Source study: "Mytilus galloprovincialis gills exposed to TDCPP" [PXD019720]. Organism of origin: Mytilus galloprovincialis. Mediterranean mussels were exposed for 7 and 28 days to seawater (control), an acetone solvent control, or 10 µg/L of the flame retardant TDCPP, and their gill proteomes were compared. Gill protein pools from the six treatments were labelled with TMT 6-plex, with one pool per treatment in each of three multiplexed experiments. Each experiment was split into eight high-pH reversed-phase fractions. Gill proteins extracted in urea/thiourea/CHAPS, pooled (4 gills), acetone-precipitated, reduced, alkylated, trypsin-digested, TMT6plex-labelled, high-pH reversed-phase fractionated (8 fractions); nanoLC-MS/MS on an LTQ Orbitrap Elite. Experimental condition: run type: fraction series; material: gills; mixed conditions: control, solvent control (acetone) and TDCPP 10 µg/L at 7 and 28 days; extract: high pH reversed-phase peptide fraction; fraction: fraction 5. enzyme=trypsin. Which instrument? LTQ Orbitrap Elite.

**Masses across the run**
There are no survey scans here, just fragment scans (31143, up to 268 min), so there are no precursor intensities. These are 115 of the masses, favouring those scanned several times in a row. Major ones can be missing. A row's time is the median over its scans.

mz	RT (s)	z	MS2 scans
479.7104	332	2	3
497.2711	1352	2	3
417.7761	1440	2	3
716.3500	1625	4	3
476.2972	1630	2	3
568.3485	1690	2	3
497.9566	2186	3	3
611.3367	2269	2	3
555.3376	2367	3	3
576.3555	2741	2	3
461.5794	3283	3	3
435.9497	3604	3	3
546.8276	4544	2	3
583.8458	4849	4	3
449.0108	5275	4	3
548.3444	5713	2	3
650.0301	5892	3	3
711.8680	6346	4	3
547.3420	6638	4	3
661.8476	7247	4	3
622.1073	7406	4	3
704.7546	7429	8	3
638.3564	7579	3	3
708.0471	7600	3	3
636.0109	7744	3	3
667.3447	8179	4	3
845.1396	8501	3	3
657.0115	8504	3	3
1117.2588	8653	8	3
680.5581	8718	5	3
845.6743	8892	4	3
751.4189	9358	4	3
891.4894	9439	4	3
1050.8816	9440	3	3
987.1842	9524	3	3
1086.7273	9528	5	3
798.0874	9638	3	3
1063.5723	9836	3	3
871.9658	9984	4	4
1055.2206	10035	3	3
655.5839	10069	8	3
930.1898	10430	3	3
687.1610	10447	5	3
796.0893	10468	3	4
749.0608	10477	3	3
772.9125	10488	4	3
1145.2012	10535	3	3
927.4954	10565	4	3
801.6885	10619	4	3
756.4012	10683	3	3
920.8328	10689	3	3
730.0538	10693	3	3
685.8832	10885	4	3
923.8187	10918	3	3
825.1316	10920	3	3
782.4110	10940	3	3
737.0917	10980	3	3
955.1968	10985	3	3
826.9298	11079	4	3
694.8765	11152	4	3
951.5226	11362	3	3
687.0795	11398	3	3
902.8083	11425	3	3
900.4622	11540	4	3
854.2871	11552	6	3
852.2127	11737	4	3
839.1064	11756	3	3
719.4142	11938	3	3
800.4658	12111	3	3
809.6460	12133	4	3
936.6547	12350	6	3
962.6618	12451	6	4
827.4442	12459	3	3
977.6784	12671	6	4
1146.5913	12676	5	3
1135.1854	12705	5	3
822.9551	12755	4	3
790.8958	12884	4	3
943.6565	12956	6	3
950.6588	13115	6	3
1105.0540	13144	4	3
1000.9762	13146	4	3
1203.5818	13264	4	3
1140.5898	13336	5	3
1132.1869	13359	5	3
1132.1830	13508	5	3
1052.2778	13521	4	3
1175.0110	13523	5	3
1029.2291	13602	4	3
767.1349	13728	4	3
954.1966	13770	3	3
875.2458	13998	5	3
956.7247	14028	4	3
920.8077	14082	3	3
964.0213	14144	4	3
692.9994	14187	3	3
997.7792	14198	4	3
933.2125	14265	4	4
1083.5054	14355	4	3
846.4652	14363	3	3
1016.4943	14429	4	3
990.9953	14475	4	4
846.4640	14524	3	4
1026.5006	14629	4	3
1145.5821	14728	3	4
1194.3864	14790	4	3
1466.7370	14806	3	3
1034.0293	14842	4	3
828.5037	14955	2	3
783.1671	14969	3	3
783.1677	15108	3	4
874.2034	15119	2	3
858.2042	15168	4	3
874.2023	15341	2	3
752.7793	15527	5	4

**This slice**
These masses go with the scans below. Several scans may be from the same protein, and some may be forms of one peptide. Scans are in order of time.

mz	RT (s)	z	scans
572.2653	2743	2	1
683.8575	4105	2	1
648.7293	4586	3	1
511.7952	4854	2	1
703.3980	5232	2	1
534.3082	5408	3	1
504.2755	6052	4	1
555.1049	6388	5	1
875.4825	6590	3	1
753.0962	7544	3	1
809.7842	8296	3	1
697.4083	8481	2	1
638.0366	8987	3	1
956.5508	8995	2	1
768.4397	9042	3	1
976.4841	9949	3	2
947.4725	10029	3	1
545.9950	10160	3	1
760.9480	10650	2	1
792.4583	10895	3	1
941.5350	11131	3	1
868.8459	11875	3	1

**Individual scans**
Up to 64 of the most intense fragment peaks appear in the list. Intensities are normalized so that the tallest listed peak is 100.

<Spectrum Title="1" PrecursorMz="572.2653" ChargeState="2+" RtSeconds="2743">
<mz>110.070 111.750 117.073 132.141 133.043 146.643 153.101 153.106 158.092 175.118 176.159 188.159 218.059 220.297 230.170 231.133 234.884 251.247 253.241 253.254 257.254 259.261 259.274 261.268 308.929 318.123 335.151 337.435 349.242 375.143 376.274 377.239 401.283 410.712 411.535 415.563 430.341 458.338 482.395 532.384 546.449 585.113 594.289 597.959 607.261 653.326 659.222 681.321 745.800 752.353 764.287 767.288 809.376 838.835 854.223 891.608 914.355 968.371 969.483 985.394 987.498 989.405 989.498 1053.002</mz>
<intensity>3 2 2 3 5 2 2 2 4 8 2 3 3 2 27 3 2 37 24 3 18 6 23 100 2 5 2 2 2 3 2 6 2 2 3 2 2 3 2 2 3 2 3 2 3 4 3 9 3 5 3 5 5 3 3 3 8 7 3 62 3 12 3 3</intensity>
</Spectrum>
Labelled peaks:
175.12: y(1)
335.15: y(2)
607.26: y(6)
767.29: y(7)
377.24: b(1)
594.29: b(3)
681.32: b(4)
752.35: b(5)
809.38: b(6)
158.09: y(1)-NH3
318.12: y(2)-NH3
375.14: y(3)-NH3
349.24: a(1)
653.33: a(4)
133.04: C(cam) immonium
230.17: intact tag
Assignment: [TMT6plex]-FC[Carbamidomethyl]GSAGC[Carbamidomethyl]R
ID confidence: fairly high, 90%
Next best: none
From: a variant or close relative of Myticin C (mync_MYTGA, A7DWX0)

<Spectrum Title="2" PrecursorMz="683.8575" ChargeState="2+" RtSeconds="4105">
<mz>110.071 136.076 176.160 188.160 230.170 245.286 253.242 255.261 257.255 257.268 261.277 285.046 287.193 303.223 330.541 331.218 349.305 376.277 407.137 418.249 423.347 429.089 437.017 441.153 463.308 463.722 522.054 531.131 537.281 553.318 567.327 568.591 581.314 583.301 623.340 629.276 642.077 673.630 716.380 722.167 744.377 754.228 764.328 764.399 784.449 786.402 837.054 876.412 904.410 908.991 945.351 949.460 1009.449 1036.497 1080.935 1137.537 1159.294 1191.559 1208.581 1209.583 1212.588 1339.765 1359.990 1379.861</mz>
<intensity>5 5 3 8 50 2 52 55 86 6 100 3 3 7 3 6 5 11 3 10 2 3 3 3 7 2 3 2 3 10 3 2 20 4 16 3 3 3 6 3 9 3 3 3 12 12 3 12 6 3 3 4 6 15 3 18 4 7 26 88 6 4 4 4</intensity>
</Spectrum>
Labelled peaks:
376.28: y(1)
463.31: y(2)
623.34: y(3)
786.40: y(4)
949.46: y(5)
1036.50: y(6)
331.22: b(1)
418.25: b(2)
581.31: b(3)
744.38: b(4)
904.41: b(5)
303.22: a(1)
553.32: a(3)
716.38: a(4)
876.41: a(5)
136.08: Y immonium
230.17: intact tag
Assignment: [TMT6plex]-TSYYC[Carbamidomethyl]SK[TMT6plex]
ID confidence: high, 99%
Next best: none
From: Myticin C (mync_MYTGA, A7DWX0)

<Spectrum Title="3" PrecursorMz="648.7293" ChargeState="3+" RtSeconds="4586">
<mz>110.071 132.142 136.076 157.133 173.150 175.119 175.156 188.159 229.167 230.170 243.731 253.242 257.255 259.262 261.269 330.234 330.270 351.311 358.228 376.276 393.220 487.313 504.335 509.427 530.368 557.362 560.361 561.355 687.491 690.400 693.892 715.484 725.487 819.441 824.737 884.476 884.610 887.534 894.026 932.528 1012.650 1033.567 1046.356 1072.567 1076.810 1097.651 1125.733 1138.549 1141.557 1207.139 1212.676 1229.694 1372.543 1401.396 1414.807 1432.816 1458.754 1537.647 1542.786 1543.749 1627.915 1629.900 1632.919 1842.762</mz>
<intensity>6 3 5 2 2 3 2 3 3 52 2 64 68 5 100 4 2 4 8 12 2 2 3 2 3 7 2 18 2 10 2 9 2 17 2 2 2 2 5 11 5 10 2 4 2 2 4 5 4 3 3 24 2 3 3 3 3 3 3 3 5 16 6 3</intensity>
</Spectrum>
Labelled peaks:
376.28: y(1)
504.34: y(2)
561.36: y(3)
690.40: y(4)
819.44: y(5)
932.53: y(6)
1033.57: y(7)
1229.69: y(9)
358.23: b(1)
715.48: b(2)
1012.65: b(5)
1125.73: b(6)
487.31: y(2)-NH3
1212.68: y(9)-NH3
330.23: a(1)
687.49: a(2)
230.17: intact tag
Assignment: [TMT6plex]-QK[TMT6plex]PVTLEEGQK[TMT6plex]
ID confidence: high, 99%
Next best: none
From: Cell division control protein 42 (MGAL_10B055961, A0A8B6CKY7)

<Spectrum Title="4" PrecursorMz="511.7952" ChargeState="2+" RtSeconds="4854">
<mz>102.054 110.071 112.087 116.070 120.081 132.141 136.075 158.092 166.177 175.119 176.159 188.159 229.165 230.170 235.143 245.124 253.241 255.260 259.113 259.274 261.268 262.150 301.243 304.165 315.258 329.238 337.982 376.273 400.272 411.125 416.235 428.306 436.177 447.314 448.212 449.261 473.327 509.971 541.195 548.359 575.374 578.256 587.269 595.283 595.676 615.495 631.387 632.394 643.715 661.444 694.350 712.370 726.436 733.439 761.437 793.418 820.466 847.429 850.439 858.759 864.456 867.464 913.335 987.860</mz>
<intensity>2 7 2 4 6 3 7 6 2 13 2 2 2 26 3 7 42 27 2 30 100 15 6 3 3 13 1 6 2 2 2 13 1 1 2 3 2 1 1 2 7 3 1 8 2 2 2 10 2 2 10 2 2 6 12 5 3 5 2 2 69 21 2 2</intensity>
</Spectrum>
Labelled peaks:
175.12: y(1)
262.15: y(2)
448.21: y(4)
595.28: y(5)
694.35: y(6)
329.24: b(1)
428.31: b(2)
575.37: b(3)
632.39: b(4)
761.44: b(5)
158.09: y(1)-NH3
245.12: y(2)-NH3
578.26: y(5)-NH3
301.24: a(1)
733.44: a(5)
304.17: internal VFG
102.05: E immonium
112.09: R-NH3 immonium
120.08: F immonium
230.17: intact tag
Assignment: [TMT6plex]-VVFGESR
ID confidence: high, 99%
Next best: none
From: Cell wall hydrolase SleB domain-containing protein (MGAL_10B075884, A0A8B6GPE0)

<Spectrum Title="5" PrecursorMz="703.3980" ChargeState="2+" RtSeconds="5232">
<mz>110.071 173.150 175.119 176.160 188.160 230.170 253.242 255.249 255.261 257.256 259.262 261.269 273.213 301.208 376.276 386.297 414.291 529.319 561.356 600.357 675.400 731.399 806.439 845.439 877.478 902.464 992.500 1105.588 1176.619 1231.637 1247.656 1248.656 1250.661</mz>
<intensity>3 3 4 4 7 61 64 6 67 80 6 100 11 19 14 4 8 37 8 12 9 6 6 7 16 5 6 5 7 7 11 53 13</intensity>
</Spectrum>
Labelled peaks:
376.28: y(1)
561.36: y(3)
675.40: y(4)
806.44: y(5)
877.48: y(6)
992.50: y(7)
1105.59: y(8)
301.21: b(1)
414.29: b(2)
529.32: b(3)
600.36: b(4)
731.40: b(5)
845.44: b(6)
902.46: b(7)
273.21: a(1)
386.30: a(2)
230.17: intact tag
Assignment: [TMT6plex]-ALDAMNGQK[TMT6plex]
ID confidence: high, 99%
Next best: none
From: Heterogeneous nuclear ribonucleoprotein R (MGAL_10B033442, A0A8B6EPK5)

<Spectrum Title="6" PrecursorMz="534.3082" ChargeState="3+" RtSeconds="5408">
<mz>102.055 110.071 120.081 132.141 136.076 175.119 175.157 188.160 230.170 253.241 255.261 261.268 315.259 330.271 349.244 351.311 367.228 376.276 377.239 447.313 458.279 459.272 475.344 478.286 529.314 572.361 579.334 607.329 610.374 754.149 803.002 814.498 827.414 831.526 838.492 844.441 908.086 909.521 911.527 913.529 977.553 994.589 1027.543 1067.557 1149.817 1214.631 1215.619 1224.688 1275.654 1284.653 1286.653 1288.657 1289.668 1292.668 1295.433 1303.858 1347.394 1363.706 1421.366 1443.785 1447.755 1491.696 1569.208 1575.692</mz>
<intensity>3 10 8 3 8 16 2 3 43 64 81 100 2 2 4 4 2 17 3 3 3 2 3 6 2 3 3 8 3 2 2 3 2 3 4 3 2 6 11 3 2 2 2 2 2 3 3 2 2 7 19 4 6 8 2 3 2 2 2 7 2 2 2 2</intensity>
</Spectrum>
Labelled peaks:
175.12: y(1)
831.53: y(5)
994.59: y(6)
1224.69: y(8)
377.24: b(1)
478.29: b(2)
607.33: b(3)
827.41: b(5)
814.50: y(5)-NH3
349.24: a(1)
579.33: a(3)
102.06: E immonium
120.08: F immonium
136.08: Y immonium
230.17: intact tag
Assignment: [TMT6plex]-FTEYGK[TMT6plex]IER
ID confidence: fairly high, 90%
Next best: none
From: Heterogeneous nuclear ribonucleoprotein R (MGAL_10B033442, A0A8B6EPK5)

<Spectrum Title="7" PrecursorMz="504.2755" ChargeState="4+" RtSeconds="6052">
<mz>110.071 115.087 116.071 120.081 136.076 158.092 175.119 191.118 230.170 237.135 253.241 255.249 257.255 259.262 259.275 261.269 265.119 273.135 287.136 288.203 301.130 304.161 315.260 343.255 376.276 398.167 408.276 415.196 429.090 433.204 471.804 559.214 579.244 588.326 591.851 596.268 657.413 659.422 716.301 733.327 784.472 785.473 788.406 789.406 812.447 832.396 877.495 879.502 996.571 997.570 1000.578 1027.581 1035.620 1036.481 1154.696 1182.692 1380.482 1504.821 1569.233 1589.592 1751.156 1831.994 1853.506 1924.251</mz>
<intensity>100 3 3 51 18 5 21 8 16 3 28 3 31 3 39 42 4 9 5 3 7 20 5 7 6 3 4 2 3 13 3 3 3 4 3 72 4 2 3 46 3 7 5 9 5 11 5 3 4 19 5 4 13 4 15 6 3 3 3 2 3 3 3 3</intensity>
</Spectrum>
Labelled peaks:
175.12: y(1)
304.16: y(2)
433.20: y(3)
596.27: y(4)
733.33: y(5)
832.40: y(6)
1036.48: y(8)
343.26: b(1)
408.28: b(3)²⁺
1035.62: b(5)
1182.69: b(6)
591.85: b(6)²⁺
158.09: y(1)-NH3
287.14: y(2)-NH3
415.20: y(3)-H2O
579.24: y(4)-NH3
716.30: y(5)-NH3
315.26: a(1)
1154.70: a(6)
237.14: internal VH
273.14: internal HY-CO
301.13: internal HY
559.21: internal HYEE
110.07: H immonium
120.08: F immonium
136.08: Y immonium
230.17: intact tag
Assignment: [TMT6plex]-IK[TMT6plex]DYGFVHYEER
ID confidence: high, 99%
Next best: none
From: Heterogeneous nuclear ribonucleoprotein R (MGAL_10B033442, A0A8B6EPK5)

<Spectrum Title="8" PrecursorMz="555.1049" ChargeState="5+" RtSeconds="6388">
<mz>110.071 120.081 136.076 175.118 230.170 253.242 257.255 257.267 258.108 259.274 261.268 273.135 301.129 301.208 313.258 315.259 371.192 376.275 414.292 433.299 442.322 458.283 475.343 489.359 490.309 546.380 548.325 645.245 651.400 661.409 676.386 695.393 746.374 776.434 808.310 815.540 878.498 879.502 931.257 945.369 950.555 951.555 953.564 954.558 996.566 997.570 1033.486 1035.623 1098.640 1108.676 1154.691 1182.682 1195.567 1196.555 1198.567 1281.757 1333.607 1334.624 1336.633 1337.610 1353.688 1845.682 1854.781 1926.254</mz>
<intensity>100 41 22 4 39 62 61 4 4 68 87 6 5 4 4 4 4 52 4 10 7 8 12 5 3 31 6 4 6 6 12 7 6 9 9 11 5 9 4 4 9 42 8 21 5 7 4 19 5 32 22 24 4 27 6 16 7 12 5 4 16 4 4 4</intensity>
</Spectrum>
Relative to scan 7, this peptide measures about 757.42 Da heavier. Recurring here: that scan's b(5) and b(6). Shifted by that mass: that scan's y(4) to 1353.69 (y(9) here).
Labelled peaks:
376.28: y(1)
475.34: y(2)
546.38: y(3)
661.41: y(4)
776.43: y(5)
1353.69: y(9)
815.54: b(3)
1035.62: b(5)
1182.68: b(6)
1281.76: b(7)
315.26: a(1)
1154.69: a(6)
110.07: H immonium
120.08: F immonium
136.08: Y immonium
230.17: intact tag
Assignment: [TMT6plex]-IK[TMT6plex]DYGFVHYEERDDAVK[TMT6plex]
ID confidence: high, 98%
Next best: none
From: Heterogeneous nuclear ribonucleoprotein R (MGAL_10B033442, A0A8B6EPK5)

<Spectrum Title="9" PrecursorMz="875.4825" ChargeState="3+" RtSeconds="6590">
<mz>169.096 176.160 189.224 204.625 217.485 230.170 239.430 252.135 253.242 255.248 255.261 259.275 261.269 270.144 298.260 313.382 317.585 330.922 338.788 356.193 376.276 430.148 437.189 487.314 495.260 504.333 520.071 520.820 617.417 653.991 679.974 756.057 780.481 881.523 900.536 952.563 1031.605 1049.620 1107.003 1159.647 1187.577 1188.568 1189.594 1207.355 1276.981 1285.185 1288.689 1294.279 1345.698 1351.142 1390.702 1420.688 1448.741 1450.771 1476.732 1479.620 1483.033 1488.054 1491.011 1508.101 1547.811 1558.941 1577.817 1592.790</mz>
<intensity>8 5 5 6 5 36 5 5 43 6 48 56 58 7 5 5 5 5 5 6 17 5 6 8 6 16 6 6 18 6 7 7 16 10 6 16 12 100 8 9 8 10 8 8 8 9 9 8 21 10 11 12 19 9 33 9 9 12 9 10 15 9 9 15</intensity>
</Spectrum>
Labelled peaks:
376.28: y(1)
504.33: y(2)
617.42: y(3)
780.48: y(4)
881.52: y(5)
952.56: y(6)
1049.62: y(7)
1159.65: b(7)
1288.69: b(8)
1345.70: b(9)
1476.73: b(10)
252.14: internal PAT-H2O
270.14: internal PAT
230.17: intact tag
Assignment: [TMT6plex]-GK[TMT6plex]NESGQEGMVPATYLQK[TMT6plex]
ID confidence: high, 99%
Next best: none
From: Tyrosine-protein kinase (MGAL_10B051733, A0A8B6C3T8)

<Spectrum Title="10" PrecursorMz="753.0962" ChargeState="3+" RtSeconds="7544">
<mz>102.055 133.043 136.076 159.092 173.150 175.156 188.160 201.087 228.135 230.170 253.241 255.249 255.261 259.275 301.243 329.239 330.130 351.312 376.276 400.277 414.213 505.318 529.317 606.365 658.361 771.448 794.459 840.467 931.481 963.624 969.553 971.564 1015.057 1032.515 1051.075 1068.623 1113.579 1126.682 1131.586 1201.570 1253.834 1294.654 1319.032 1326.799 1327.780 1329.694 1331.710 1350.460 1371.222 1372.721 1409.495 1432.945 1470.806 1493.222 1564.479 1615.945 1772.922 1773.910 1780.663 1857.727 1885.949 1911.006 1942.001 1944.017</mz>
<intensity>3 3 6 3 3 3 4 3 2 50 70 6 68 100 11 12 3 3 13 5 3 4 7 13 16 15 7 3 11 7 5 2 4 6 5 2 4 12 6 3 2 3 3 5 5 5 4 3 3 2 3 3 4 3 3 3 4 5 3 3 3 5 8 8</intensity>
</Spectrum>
Labelled peaks:
376.28: y(1)
505.32: y(2)
606.37: y(3)
963.62: y(4)
1126.68: y(5)
1326.80: y(7)
329.24: b(1)
400.28: b(2)
529.32: b(3)
658.36: b(4)
771.45: b(5)
931.48: b(6)
1032.52: b(7)
1131.59: b(8)
1294.65: b(9)
1911.01: y(12)-H2O
1113.58: b(8)-H2O
301.24: a(1)
330.13: internal AEE
102.06: E immonium
133.04: C(cam) immonium
136.08: Y immonium
230.17: intact tag
Assignment: [TMT6plex]-VAEELC[Carbamidomethyl]TVYK[TMT6plex]TEK[TMT6plex]
ID confidence: high, 99%
Next best: none
From: Heterogeneous nuclear ribonucleoprotein R (MGAL_10B033442, A0A8B6EPK5)

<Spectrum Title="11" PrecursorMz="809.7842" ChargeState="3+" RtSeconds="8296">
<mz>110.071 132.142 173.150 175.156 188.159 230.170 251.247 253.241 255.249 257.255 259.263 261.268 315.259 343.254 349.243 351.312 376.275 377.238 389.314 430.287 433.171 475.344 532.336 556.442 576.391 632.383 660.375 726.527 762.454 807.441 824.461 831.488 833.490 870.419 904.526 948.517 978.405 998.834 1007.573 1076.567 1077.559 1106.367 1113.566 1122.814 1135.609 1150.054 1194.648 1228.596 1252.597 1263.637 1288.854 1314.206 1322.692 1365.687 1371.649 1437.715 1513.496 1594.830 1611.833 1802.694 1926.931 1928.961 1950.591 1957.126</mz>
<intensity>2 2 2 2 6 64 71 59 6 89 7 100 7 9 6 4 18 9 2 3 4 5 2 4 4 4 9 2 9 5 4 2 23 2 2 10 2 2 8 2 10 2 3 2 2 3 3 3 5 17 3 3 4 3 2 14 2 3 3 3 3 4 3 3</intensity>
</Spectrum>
Labelled peaks:
376.28: y(1)
475.34: y(2)
576.39: y(3)
762.45: y(5)
833.49: y(6)
948.52: y(7)
1077.56: y(8)
1263.64: y(9)
343.25: b(1)
430.29: b(2)
660.38: b(4)
807.44: b(5)
315.26: a(1)
632.38: a(4)
230.17: intact tag
Assignment: [TMT6plex]-ISTEFK[TMT6plex]WEDAGETVK[TMT6plex]
ID confidence: high, 99%
Next best: none
From: 5'-AMP-activated protein kinase subunit beta-1 (MGAL_10B085667, A0A8B6BQ82)

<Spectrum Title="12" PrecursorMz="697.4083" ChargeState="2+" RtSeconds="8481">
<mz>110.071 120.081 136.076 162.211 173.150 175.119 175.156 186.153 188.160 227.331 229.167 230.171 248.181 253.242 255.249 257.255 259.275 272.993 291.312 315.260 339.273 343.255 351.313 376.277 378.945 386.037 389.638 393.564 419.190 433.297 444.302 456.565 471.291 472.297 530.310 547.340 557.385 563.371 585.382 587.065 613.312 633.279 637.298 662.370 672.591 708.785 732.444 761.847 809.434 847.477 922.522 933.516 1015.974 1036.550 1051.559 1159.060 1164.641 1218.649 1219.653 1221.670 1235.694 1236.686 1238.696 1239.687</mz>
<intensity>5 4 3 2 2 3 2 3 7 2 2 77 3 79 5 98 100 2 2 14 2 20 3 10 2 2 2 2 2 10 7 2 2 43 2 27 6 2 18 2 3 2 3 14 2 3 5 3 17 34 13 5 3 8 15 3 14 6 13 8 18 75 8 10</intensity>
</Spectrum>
Labelled peaks:
376.28: y(1)
433.30: y(2)
547.34: y(3)
662.37: y(4)
809.43: y(5)
922.52: y(6)
1051.56: y(7)
343.26: b(1)
472.30: b(2)
585.38: b(3)
732.44: b(4)
847.48: b(5)
530.31: y(3)-NH3
315.26: a(1)
444.30: a(2)
557.39: a(3)
120.08: F immonium
230.17: intact tag
Assignment: [TMT6plex]-LELFDNGK[TMT6plex]
ID confidence: high, 99%
Next best: none
From: Uncharacterized protein (MGAL_10B057428, A0A8B6DPA5)

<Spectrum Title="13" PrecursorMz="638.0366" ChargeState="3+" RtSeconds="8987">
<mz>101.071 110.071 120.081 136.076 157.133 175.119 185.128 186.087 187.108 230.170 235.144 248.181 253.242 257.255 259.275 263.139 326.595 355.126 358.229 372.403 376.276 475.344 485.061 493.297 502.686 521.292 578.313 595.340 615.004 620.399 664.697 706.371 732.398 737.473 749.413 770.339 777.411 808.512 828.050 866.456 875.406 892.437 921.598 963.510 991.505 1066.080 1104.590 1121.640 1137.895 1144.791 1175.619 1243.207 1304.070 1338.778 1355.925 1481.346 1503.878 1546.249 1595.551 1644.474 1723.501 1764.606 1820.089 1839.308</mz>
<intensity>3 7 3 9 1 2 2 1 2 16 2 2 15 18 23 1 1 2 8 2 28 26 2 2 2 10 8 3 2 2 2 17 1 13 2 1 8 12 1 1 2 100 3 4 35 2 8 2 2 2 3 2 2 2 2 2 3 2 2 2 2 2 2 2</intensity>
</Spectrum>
Labelled peaks:
376.28: y(1)
475.34: y(2)
737.47: y(4)
808.51: y(5)
921.60: y(6)
358.23: b(1)
521.29: b(2)
578.31: b(3)
706.37: b(4)
777.41: b(5)
892.44: b(6)
991.51: b(7)
1104.59: b(8)
1175.62: b(9)
620.40: y(3)-H2O
875.41: b(6)-NH3
493.30: a(2)
749.41: a(5)
963.51: a(7)
157.13: internal LA-CO
185.13: internal LA
186.09: internal GQ
235.14: internal VY-CO
263.14: internal VY
101.07: Q immonium
136.08: Y immonium
230.17: intact tag
Assignment: [TMT6plex]-QYGQADVLAVYVK[TMT6plex]
ID confidence: high, 99%
Next best: none
From: Uncharacterized protein (MGAL_10B057428, A0A8B6DPA5)

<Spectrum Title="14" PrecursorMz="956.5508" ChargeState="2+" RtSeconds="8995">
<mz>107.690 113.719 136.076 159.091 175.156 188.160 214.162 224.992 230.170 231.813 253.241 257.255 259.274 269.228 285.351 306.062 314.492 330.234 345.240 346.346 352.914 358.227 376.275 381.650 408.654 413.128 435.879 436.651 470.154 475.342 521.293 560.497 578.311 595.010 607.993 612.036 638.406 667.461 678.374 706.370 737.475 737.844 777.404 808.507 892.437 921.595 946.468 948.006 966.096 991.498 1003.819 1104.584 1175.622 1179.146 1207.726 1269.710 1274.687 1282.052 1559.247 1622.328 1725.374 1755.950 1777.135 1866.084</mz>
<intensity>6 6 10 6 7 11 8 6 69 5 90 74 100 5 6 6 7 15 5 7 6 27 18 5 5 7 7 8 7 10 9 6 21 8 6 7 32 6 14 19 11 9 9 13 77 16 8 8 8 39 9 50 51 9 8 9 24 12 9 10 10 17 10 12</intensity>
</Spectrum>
The same neutral mass as scan 13, at another charge and at about the same time. The peaks in common include that scan's b(7), b(8), b(9), y(1), y(2), y(4), y(5) and y(6).
Labelled peaks:
376.28: y(1)
475.34: y(2)
638.41: y(3)
737.48: y(4)
808.51: y(5)
921.60: y(6)
358.23: b(1)
521.29: b(2)
578.31: b(3)
706.37: b(4)
777.40: b(5)
892.44: b(6)
991.50: b(7)
1104.58: b(8)
1175.62: b(9)
1274.69: b(10)
330.23: a(1)
678.37: a(4)
136.08: Y immonium
230.17: intact tag
Assignment: [TMT6plex]-QYGQADVLAVYVK[TMT6plex]
ID confidence: high, 99%
Next best: none
From: Uncharacterized protein (MGAL_10B057428, A0A8B6DPA5)

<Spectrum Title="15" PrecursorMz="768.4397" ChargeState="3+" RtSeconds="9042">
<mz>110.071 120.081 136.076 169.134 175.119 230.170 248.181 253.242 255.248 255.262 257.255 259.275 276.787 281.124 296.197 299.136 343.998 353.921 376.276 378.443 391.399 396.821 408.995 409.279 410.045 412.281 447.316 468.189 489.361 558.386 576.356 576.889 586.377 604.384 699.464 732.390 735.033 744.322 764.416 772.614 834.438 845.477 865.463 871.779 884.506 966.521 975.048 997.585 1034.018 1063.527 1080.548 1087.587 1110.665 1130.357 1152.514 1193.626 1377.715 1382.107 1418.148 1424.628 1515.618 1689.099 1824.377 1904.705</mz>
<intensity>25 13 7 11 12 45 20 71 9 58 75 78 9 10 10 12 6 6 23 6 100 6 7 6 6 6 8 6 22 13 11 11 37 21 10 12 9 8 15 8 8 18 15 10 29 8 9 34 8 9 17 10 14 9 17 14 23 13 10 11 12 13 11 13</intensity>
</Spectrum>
Labelled peaks:
376.28: y(1)
489.36: y(2)
604.38: y(3)
764.42: y(4)
865.46: y(5)
966.52: y(6)
1080.55: y(7)
1193.63: y(8)
586.38: b(3)
884.51: b(6)
997.59: b(7)
1110.67: b(8)
1063.53: y(7)-NH3
558.39: a(3)
281.12: internal PSN-H2O
299.14: internal PSN
230.17: intact tag
Assignment: DLK[TMT6plex]PSNLLLNTTC[Carbamidomethyl]DLK[TMT6plex]
ID confidence: high, 99%
Next best: none
From: Mitogen-activated protein kinase (MGAL_10B053474, A0A8B6BY54)

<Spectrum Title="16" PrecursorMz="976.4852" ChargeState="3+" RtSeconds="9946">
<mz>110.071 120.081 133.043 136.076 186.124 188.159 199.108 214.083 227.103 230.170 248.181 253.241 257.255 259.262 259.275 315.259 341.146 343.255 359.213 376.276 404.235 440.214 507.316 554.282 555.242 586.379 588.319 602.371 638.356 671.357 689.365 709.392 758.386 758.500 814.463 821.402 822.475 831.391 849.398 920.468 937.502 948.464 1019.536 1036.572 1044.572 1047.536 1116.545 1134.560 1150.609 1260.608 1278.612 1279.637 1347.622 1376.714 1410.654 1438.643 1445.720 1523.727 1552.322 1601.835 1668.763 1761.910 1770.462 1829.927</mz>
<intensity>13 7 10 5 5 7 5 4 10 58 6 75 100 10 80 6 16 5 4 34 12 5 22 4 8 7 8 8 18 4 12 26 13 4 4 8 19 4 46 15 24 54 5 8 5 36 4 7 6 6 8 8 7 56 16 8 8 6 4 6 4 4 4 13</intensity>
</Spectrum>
Labelled peaks:
376.28: y(1)
507.32: y(2)
638.36: y(3)
709.39: y(4)
822.48: y(5)
937.50: y(6)
1036.57: y(7)
1150.61: y(8)
1279.64: y(9)
1376.71: y(10)
404.24: b(2)
588.32: b(4)
689.37: b(5)
849.40: b(6)
948.46: b(7)
1047.54: b(8)
1134.56: b(9)
1278.61: b(11)
1438.64: b(12)
920.47: y(6)-NH3
1019.54: y(7)-NH3
671.36: b(5)-H2O
831.39: b(6)-H2O
1116.55: b(9)-H2O
1260.61: b(11)-H2O
821.40: a(6)
1410.65: a(12)
199.11: internal PE-CO
227.10: internal PE
341.15: internal PEN
440.21: internal PENV
555.24: internal PENVD
133.04: C(cam) immonium
230.17: intact tag
Assignment: [TMT6plex]-SSPSTC[Carbamidomethyl]VVSSGC[Carbamidomethyl]LPENVDLAMMK[TMT6plex]
ID confidence: high, 99%
Next best: none
From: Uncharacterized protein (MGAL_10B057428, A0A8B6DPA5)

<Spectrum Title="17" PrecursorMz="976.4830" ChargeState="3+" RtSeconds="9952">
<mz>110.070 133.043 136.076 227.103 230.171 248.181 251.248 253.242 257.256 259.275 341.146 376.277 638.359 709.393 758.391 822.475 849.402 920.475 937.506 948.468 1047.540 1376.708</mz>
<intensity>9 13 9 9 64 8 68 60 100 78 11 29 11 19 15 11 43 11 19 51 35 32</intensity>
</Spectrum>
The same precursor as scan 16 and at about the same time. Recurring here: scan 16's b(7), b(8), y(1), y(3), y(4), y(5), y(6) and y(10).
Labelled peaks:
376.28: y(1)
638.36: y(3)
709.39: y(4)
822.48: y(5)
937.51: y(6)
1376.71: y(10)
849.40: b(6)
948.47: b(7)
1047.54: b(8)
920.48: y(6)-NH3
341.15: internal PEN
133.04: C(cam) immonium
230.17: intact tag
Assignment: [TMT6plex]-SSPSTC[Carbamidomethyl]VVSSGC[Carbamidomethyl]LPENVDLAMMK[TMT6plex]
ID confidence: fairly high, 90%
Next best: none
From: Uncharacterized protein (MGAL_10B057428, A0A8B6DPA5)

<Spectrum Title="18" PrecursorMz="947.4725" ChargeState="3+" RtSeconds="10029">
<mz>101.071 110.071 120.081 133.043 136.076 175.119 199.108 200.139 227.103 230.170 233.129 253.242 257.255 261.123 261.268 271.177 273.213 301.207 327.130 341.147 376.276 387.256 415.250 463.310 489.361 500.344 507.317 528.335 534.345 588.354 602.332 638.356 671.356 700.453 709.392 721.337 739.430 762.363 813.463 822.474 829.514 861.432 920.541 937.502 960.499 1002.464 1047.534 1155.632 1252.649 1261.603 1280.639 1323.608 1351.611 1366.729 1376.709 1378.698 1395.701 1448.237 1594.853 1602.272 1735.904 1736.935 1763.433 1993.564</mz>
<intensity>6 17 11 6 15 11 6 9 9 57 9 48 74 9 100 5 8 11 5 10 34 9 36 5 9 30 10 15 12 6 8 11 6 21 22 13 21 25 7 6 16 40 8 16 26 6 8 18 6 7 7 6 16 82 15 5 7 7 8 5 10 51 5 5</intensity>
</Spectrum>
Against scan 17, the neutral mass is about 87.03 Da lighter. Recurring here: that scan's y(1), y(3), y(4), y(5), y(6) and y(10). Shifted by that mass: that scan's b(6) to 762.36 (b(5) here), b(7) to 861.43 (b(6) here), b(8) to 960.50 (b(7) here).
Labelled peaks:
376.28: y(1)
507.32: y(2)
638.36: y(3)
709.39: y(4)
822.47: y(5)
937.50: y(6)
1376.71: y(10)
602.33: b(4)
762.36: b(5)
861.43: b(6)
960.50: b(7)
1047.53: b(8)
1351.61: b(11)
341.15: internal PEN
133.04: C(cam) immonium
230.17: intact tag
Assignment: [TMT6plex]-SPSTC[Carbamidomethyl]VVSSGC[Carbamidomethyl]LPENVDLAMMK[TMT6plex]
ID confidence: high, 99%
Next best: none
From: Uncharacterized protein (MGAL_10B057428, A0A8B6DPA5)

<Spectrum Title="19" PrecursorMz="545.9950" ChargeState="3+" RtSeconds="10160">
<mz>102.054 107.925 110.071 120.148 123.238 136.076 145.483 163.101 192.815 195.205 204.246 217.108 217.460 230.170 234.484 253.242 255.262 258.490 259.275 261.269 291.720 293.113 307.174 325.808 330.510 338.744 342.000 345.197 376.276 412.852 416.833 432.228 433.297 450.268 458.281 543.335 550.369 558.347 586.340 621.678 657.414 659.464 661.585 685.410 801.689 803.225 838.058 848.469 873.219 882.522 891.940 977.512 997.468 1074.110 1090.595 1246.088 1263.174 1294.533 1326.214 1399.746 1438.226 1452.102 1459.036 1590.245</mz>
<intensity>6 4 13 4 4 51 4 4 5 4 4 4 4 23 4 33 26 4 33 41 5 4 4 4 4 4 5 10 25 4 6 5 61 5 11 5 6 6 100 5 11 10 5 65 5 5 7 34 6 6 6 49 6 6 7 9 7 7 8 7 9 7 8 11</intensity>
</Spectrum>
Labelled peaks:
376.28: y(1)
433.30: y(2)
659.46: y(4)
345.20: b(1)
458.28: b(2)
586.34: b(3)
685.41: b(4)
848.47: b(5)
977.51: b(6)
1090.60: b(7)
558.35: a(3)
657.41: a(4)
293.11: internal YE
102.05: E immonium
136.08: Y immonium
230.17: intact tag
Assignment: [TMT6plex]-DLQVYELIGK[TMT6plex]
ID confidence: high, 99%
Next best: none
From: Tyrosine-protein kinase (MGAL_10B051733, A0A8B6C3T8)

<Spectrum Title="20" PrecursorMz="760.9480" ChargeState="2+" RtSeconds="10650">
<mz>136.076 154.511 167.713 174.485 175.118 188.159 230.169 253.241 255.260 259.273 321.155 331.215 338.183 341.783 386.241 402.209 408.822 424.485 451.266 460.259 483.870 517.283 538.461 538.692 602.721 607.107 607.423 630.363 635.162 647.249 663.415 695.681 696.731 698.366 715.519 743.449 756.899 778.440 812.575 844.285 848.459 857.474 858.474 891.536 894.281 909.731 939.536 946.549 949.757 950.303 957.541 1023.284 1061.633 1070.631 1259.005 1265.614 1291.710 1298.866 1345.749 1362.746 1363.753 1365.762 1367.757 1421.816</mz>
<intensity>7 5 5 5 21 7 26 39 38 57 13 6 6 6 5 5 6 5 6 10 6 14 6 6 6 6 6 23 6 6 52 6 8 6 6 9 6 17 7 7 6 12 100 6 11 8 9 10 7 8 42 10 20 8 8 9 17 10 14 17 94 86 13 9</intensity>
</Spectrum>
Labelled peaks:
175.12: y(1)
338.18: y(2)
451.27: y(3)
663.42: y(5)
778.44: y(6)
891.54: y(7)
1061.63: y(9)
331.22: b(1)
460.26: b(2)
517.28: b(3)
630.36: b(4)
743.45: b(5)
858.47: b(6)
957.54: b(7)
1070.63: b(8)
321.16: y(2)-NH3
939.54: b(7)-H2O
136.08: Y immonium
230.17: intact tag
Assignment: [TMT6plex]-TEGLIDVIIYR
ID confidence: high, 99%
Next best: none
From: Heterogeneous nuclear ribonucleoprotein R (MGAL_10B033442, A0A8B6EPK5)

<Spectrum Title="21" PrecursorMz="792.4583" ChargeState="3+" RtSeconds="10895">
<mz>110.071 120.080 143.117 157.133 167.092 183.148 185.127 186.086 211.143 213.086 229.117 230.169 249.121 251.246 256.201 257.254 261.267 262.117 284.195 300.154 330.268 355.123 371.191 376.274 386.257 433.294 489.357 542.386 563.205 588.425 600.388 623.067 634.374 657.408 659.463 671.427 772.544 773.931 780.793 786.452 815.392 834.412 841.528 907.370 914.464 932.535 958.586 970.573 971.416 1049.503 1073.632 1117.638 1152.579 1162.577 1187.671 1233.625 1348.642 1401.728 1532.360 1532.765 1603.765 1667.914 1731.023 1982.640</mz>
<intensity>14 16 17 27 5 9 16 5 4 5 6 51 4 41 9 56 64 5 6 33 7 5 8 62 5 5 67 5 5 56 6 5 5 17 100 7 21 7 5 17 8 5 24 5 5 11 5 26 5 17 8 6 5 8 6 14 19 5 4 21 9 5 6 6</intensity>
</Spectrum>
Labelled peaks:
376.27: y(1)
489.36: y(2)
588.43: y(3)
659.46: y(4)
772.54: y(5)
1073.63: y(8)
185.13: b(2)
300.15: b(3)
371.19: b(4)
841.53: b(6)
970.57: b(7)
1117.64: b(8)
1532.77: b(12)
157.13: a(2)
786.45: parent-H2O³⁺
186.09: internal NA
229.12: internal LD
262.12: internal FN
284.20: internal IAV
542.39: internal ALK[TMT6plex]
600.39: internal LK[TMT6plex]E
634.37: internal K[TMT6plex]EF
657.41: internal DALK[TMT6plex]
671.43: internal ALK[TMT6plex]E
120.08: F immonium
230.17: intact tag
Assignment: ALDALK[TMT6plex]EFNADDAIAVLK[TMT6plex]
ID confidence: high, 99%
Next best: none
From: Heterogeneous nuclear ribonucleoprotein R (MGAL_10B033442, A0A8B6EPK5)

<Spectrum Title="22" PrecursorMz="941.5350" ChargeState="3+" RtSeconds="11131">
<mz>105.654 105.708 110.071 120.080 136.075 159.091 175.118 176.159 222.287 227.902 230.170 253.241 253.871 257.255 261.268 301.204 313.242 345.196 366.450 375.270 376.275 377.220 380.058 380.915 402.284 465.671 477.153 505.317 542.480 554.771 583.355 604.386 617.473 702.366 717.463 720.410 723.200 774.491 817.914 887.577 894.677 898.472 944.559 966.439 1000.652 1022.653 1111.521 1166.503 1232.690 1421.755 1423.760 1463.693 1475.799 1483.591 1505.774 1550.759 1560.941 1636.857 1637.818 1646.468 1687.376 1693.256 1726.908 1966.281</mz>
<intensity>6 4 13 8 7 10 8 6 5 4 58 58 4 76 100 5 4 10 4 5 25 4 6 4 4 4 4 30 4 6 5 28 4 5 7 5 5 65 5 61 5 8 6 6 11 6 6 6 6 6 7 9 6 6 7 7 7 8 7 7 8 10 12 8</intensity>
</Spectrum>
Labelled peaks:
376.28: y(1)
505.32: y(2)
604.39: y(3)
717.46: y(4)
774.49: y(5)
887.58: y(6)
1000.65: y(7)
345.20: b(1)
1421.76: b(8)
1636.86: b(10)
136.08: Y immonium
159.09: W immonium
230.17: intact tag
Assignment: [TMT6plex]-DIEK[TMT6plex]QEGYQSWIIGIVEK[TMT6plex]
ID confidence: high, 99%
Next best: none
From: Selenide, water dikinase (MGAL_10B046055, A0A8B6EP28)

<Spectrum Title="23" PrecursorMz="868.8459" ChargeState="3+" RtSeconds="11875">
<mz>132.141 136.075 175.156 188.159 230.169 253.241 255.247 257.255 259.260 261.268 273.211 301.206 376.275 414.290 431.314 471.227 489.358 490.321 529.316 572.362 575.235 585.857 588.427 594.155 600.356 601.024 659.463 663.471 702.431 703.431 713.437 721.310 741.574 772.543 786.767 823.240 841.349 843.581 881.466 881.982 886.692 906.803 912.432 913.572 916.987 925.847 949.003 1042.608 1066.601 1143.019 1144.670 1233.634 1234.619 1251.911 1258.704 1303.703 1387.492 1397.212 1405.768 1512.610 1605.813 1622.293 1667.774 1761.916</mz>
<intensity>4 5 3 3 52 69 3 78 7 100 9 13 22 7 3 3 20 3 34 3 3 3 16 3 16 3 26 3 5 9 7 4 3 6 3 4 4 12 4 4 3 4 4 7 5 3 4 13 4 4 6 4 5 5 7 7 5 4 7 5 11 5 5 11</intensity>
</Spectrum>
Relative to scan 21, the neutral mass is about 229.16 Da heavier. The peaks in common include that scan's y(1), y(2), y(3), y(4) and y(5). Shifted by that mass: scan 21's b(2) to 414.29, b(3) to 529.32, b(4) to 600.36, b(12) to 1761.92.
Labelled peaks:
376.28: y(1)
489.36: y(2)
588.43: y(3)
659.46: y(4)
772.54: y(5)
843.58: y(6)
1144.67: y(9)
1258.70: y(10)
1405.77: y(11)
301.21: b(1)
414.29: b(2)
529.32: b(3)
600.36: b(4)
713.44: b(5)
1761.92: b(12)
881.47: b(12)²⁺
916.99: b(13)²⁺
273.21: a(1)
572.36: a(4)
230.17: intact tag
Assignment: [TMT6plex]-ALDALK[TMT6plex]EFNADDAIAVLK[TMT6plex]
ID confidence: high, 99%
Next best: none
From: Heterogeneous nuclear ribonucleoprotein R (MGAL_10B033442, A0A8B6EPK5)

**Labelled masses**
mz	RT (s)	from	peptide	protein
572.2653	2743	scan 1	[TMT6plex]-FC[Carbamidomethyl]GSAGC[Carbamidomethyl]R	a variant or close relative of Myticin C (A7DWX0)
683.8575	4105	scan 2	[TMT6plex]-TSYYC[Carbamidomethyl]SK[TMT6plex]	Myticin C (A7DWX0)
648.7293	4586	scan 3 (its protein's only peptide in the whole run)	[TMT6plex]-QK[TMT6plex]PVTLEEGQK[TMT6plex]	Cell division control protein 42 (A0A8B6CKY7) (rests on one peptide)
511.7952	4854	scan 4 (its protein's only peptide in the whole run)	[TMT6plex]-VVFGESR	Cell wall hydrolase SleB domain-containing protein (A0A8B6GPE0) (rests on one peptide)
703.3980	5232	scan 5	[TMT6plex]-ALDAMNGQK[TMT6plex]	Heterogeneous nuclear ribonucleoprotein R (A0A8B6EPK5)
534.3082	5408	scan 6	[TMT6plex]-FTEYGK[TMT6plex]IER	Heterogeneous nuclear ribonucleoprotein R (A0A8B6EPK5)
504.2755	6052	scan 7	[TMT6plex]-IK[TMT6plex]DYGFVHYEER	Heterogeneous nuclear ribonucleoprotein R (A0A8B6EPK5)
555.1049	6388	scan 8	[TMT6plex]-IK[TMT6plex]DYGFVHYEERDDAVK[TMT6plex]	Heterogeneous nuclear ribonucleoprotein R (A0A8B6EPK5)
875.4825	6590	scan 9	[TMT6plex]-GK[TMT6plex]NESGQEGMVPATYLQK[TMT6plex]	Tyrosine-protein kinase (A0A8B6C3T8)
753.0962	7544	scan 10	[TMT6plex]-VAEELC[Carbamidomethyl]TVYK[TMT6plex]TEK[TMT6plex]	Heterogeneous nuclear ribonucleoprotein R (A0A8B6EPK5)
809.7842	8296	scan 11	[TMT6plex]-ISTEFK[TMT6plex]WEDAGETVK[TMT6plex]	5'-AMP-activated protein kinase subunit beta-1 (A0A8B6BQ82)
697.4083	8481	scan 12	[TMT6plex]-LELFDNGK[TMT6plex]	Uncharacterized protein (A0A8B6DPA5)
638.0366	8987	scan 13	[TMT6plex]-QYGQADVLAVYVK[TMT6plex]	Uncharacterized protein (A0A8B6DPA5)
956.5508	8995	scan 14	[TMT6plex]-QYGQADVLAVYVK[TMT6plex]	Uncharacterized protein (A0A8B6DPA5)
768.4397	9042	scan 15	DLK[TMT6plex]PSNLLLNTTC[Carbamidomethyl]DLK[TMT6plex]	Mitogen-activated protein kinase (A0A8B6BY54)
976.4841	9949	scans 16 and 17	[TMT6plex]-SSPSTC[Carbamidomethyl]VVSSGC[Carbamidomethyl]LPENVDLAMMK[TMT6plex]	Uncharacterized protein (A0A8B6DPA5)
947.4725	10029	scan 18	[TMT6plex]-SPSTC[Carbamidomethyl]VVSSGC[Carbamidomethyl]LPENVDLAMMK[TMT6plex]	Uncharacterized protein (A0A8B6DPA5)
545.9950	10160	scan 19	[TMT6plex]-DLQVYELIGK[TMT6plex]	Tyrosine-protein kinase (A0A8B6C3T8)
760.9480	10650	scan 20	[TMT6plex]-TEGLIDVIIYR	Heterogeneous nuclear ribonucleoprotein R (A0A8B6EPK5)
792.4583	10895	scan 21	ALDALK[TMT6plex]EFNADDAIAVLK[TMT6plex]	Heterogeneous nuclear ribonucleoprotein R (A0A8B6EPK5)
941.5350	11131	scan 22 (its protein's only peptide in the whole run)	[TMT6plex]-DIEK[TMT6plex]QEGYQSWIIGIVEK[TMT6plex]	Selenide, water dikinase (A0A8B6EP28) (rests on one peptide)
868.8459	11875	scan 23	[TMT6plex]-ALDALK[TMT6plex]EFNADDAIAVLK[TMT6plex]	Heterogeneous nuclear ribonucleoprotein R (A0A8B6EPK5)

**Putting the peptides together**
- Scans 1 and 2: 2 peptides of Myticin C (mync_MYTGA, A7DWX0) or of its close relatives.
- Scans 5, 6, 7, 8, 10, 20, 21 and 23: 7 peptides of Heterogeneous nuclear ribonucleoprotein R (MGAL_10B033442, A0A8B6EPK5). These scans cover residues 36-48, 58-75, 262-272, 354-362 and 366-391 of its 605 residues.
- Scans 9 and 19: 2 peptides of Tyrosine-protein kinase (MGAL_10B051733, A0A8B6C3T8). These scans cover residues 55-72 and 198-207 of its 451 residues.
- Scans 12, 13, 14, 16, 17 and 18: 4 peptides of Uncharacterized protein (MGAL_10B057428, A0A8B6DPA5). These scans cover residues 53-75, 100-107 and 217-229 of its 231 residues.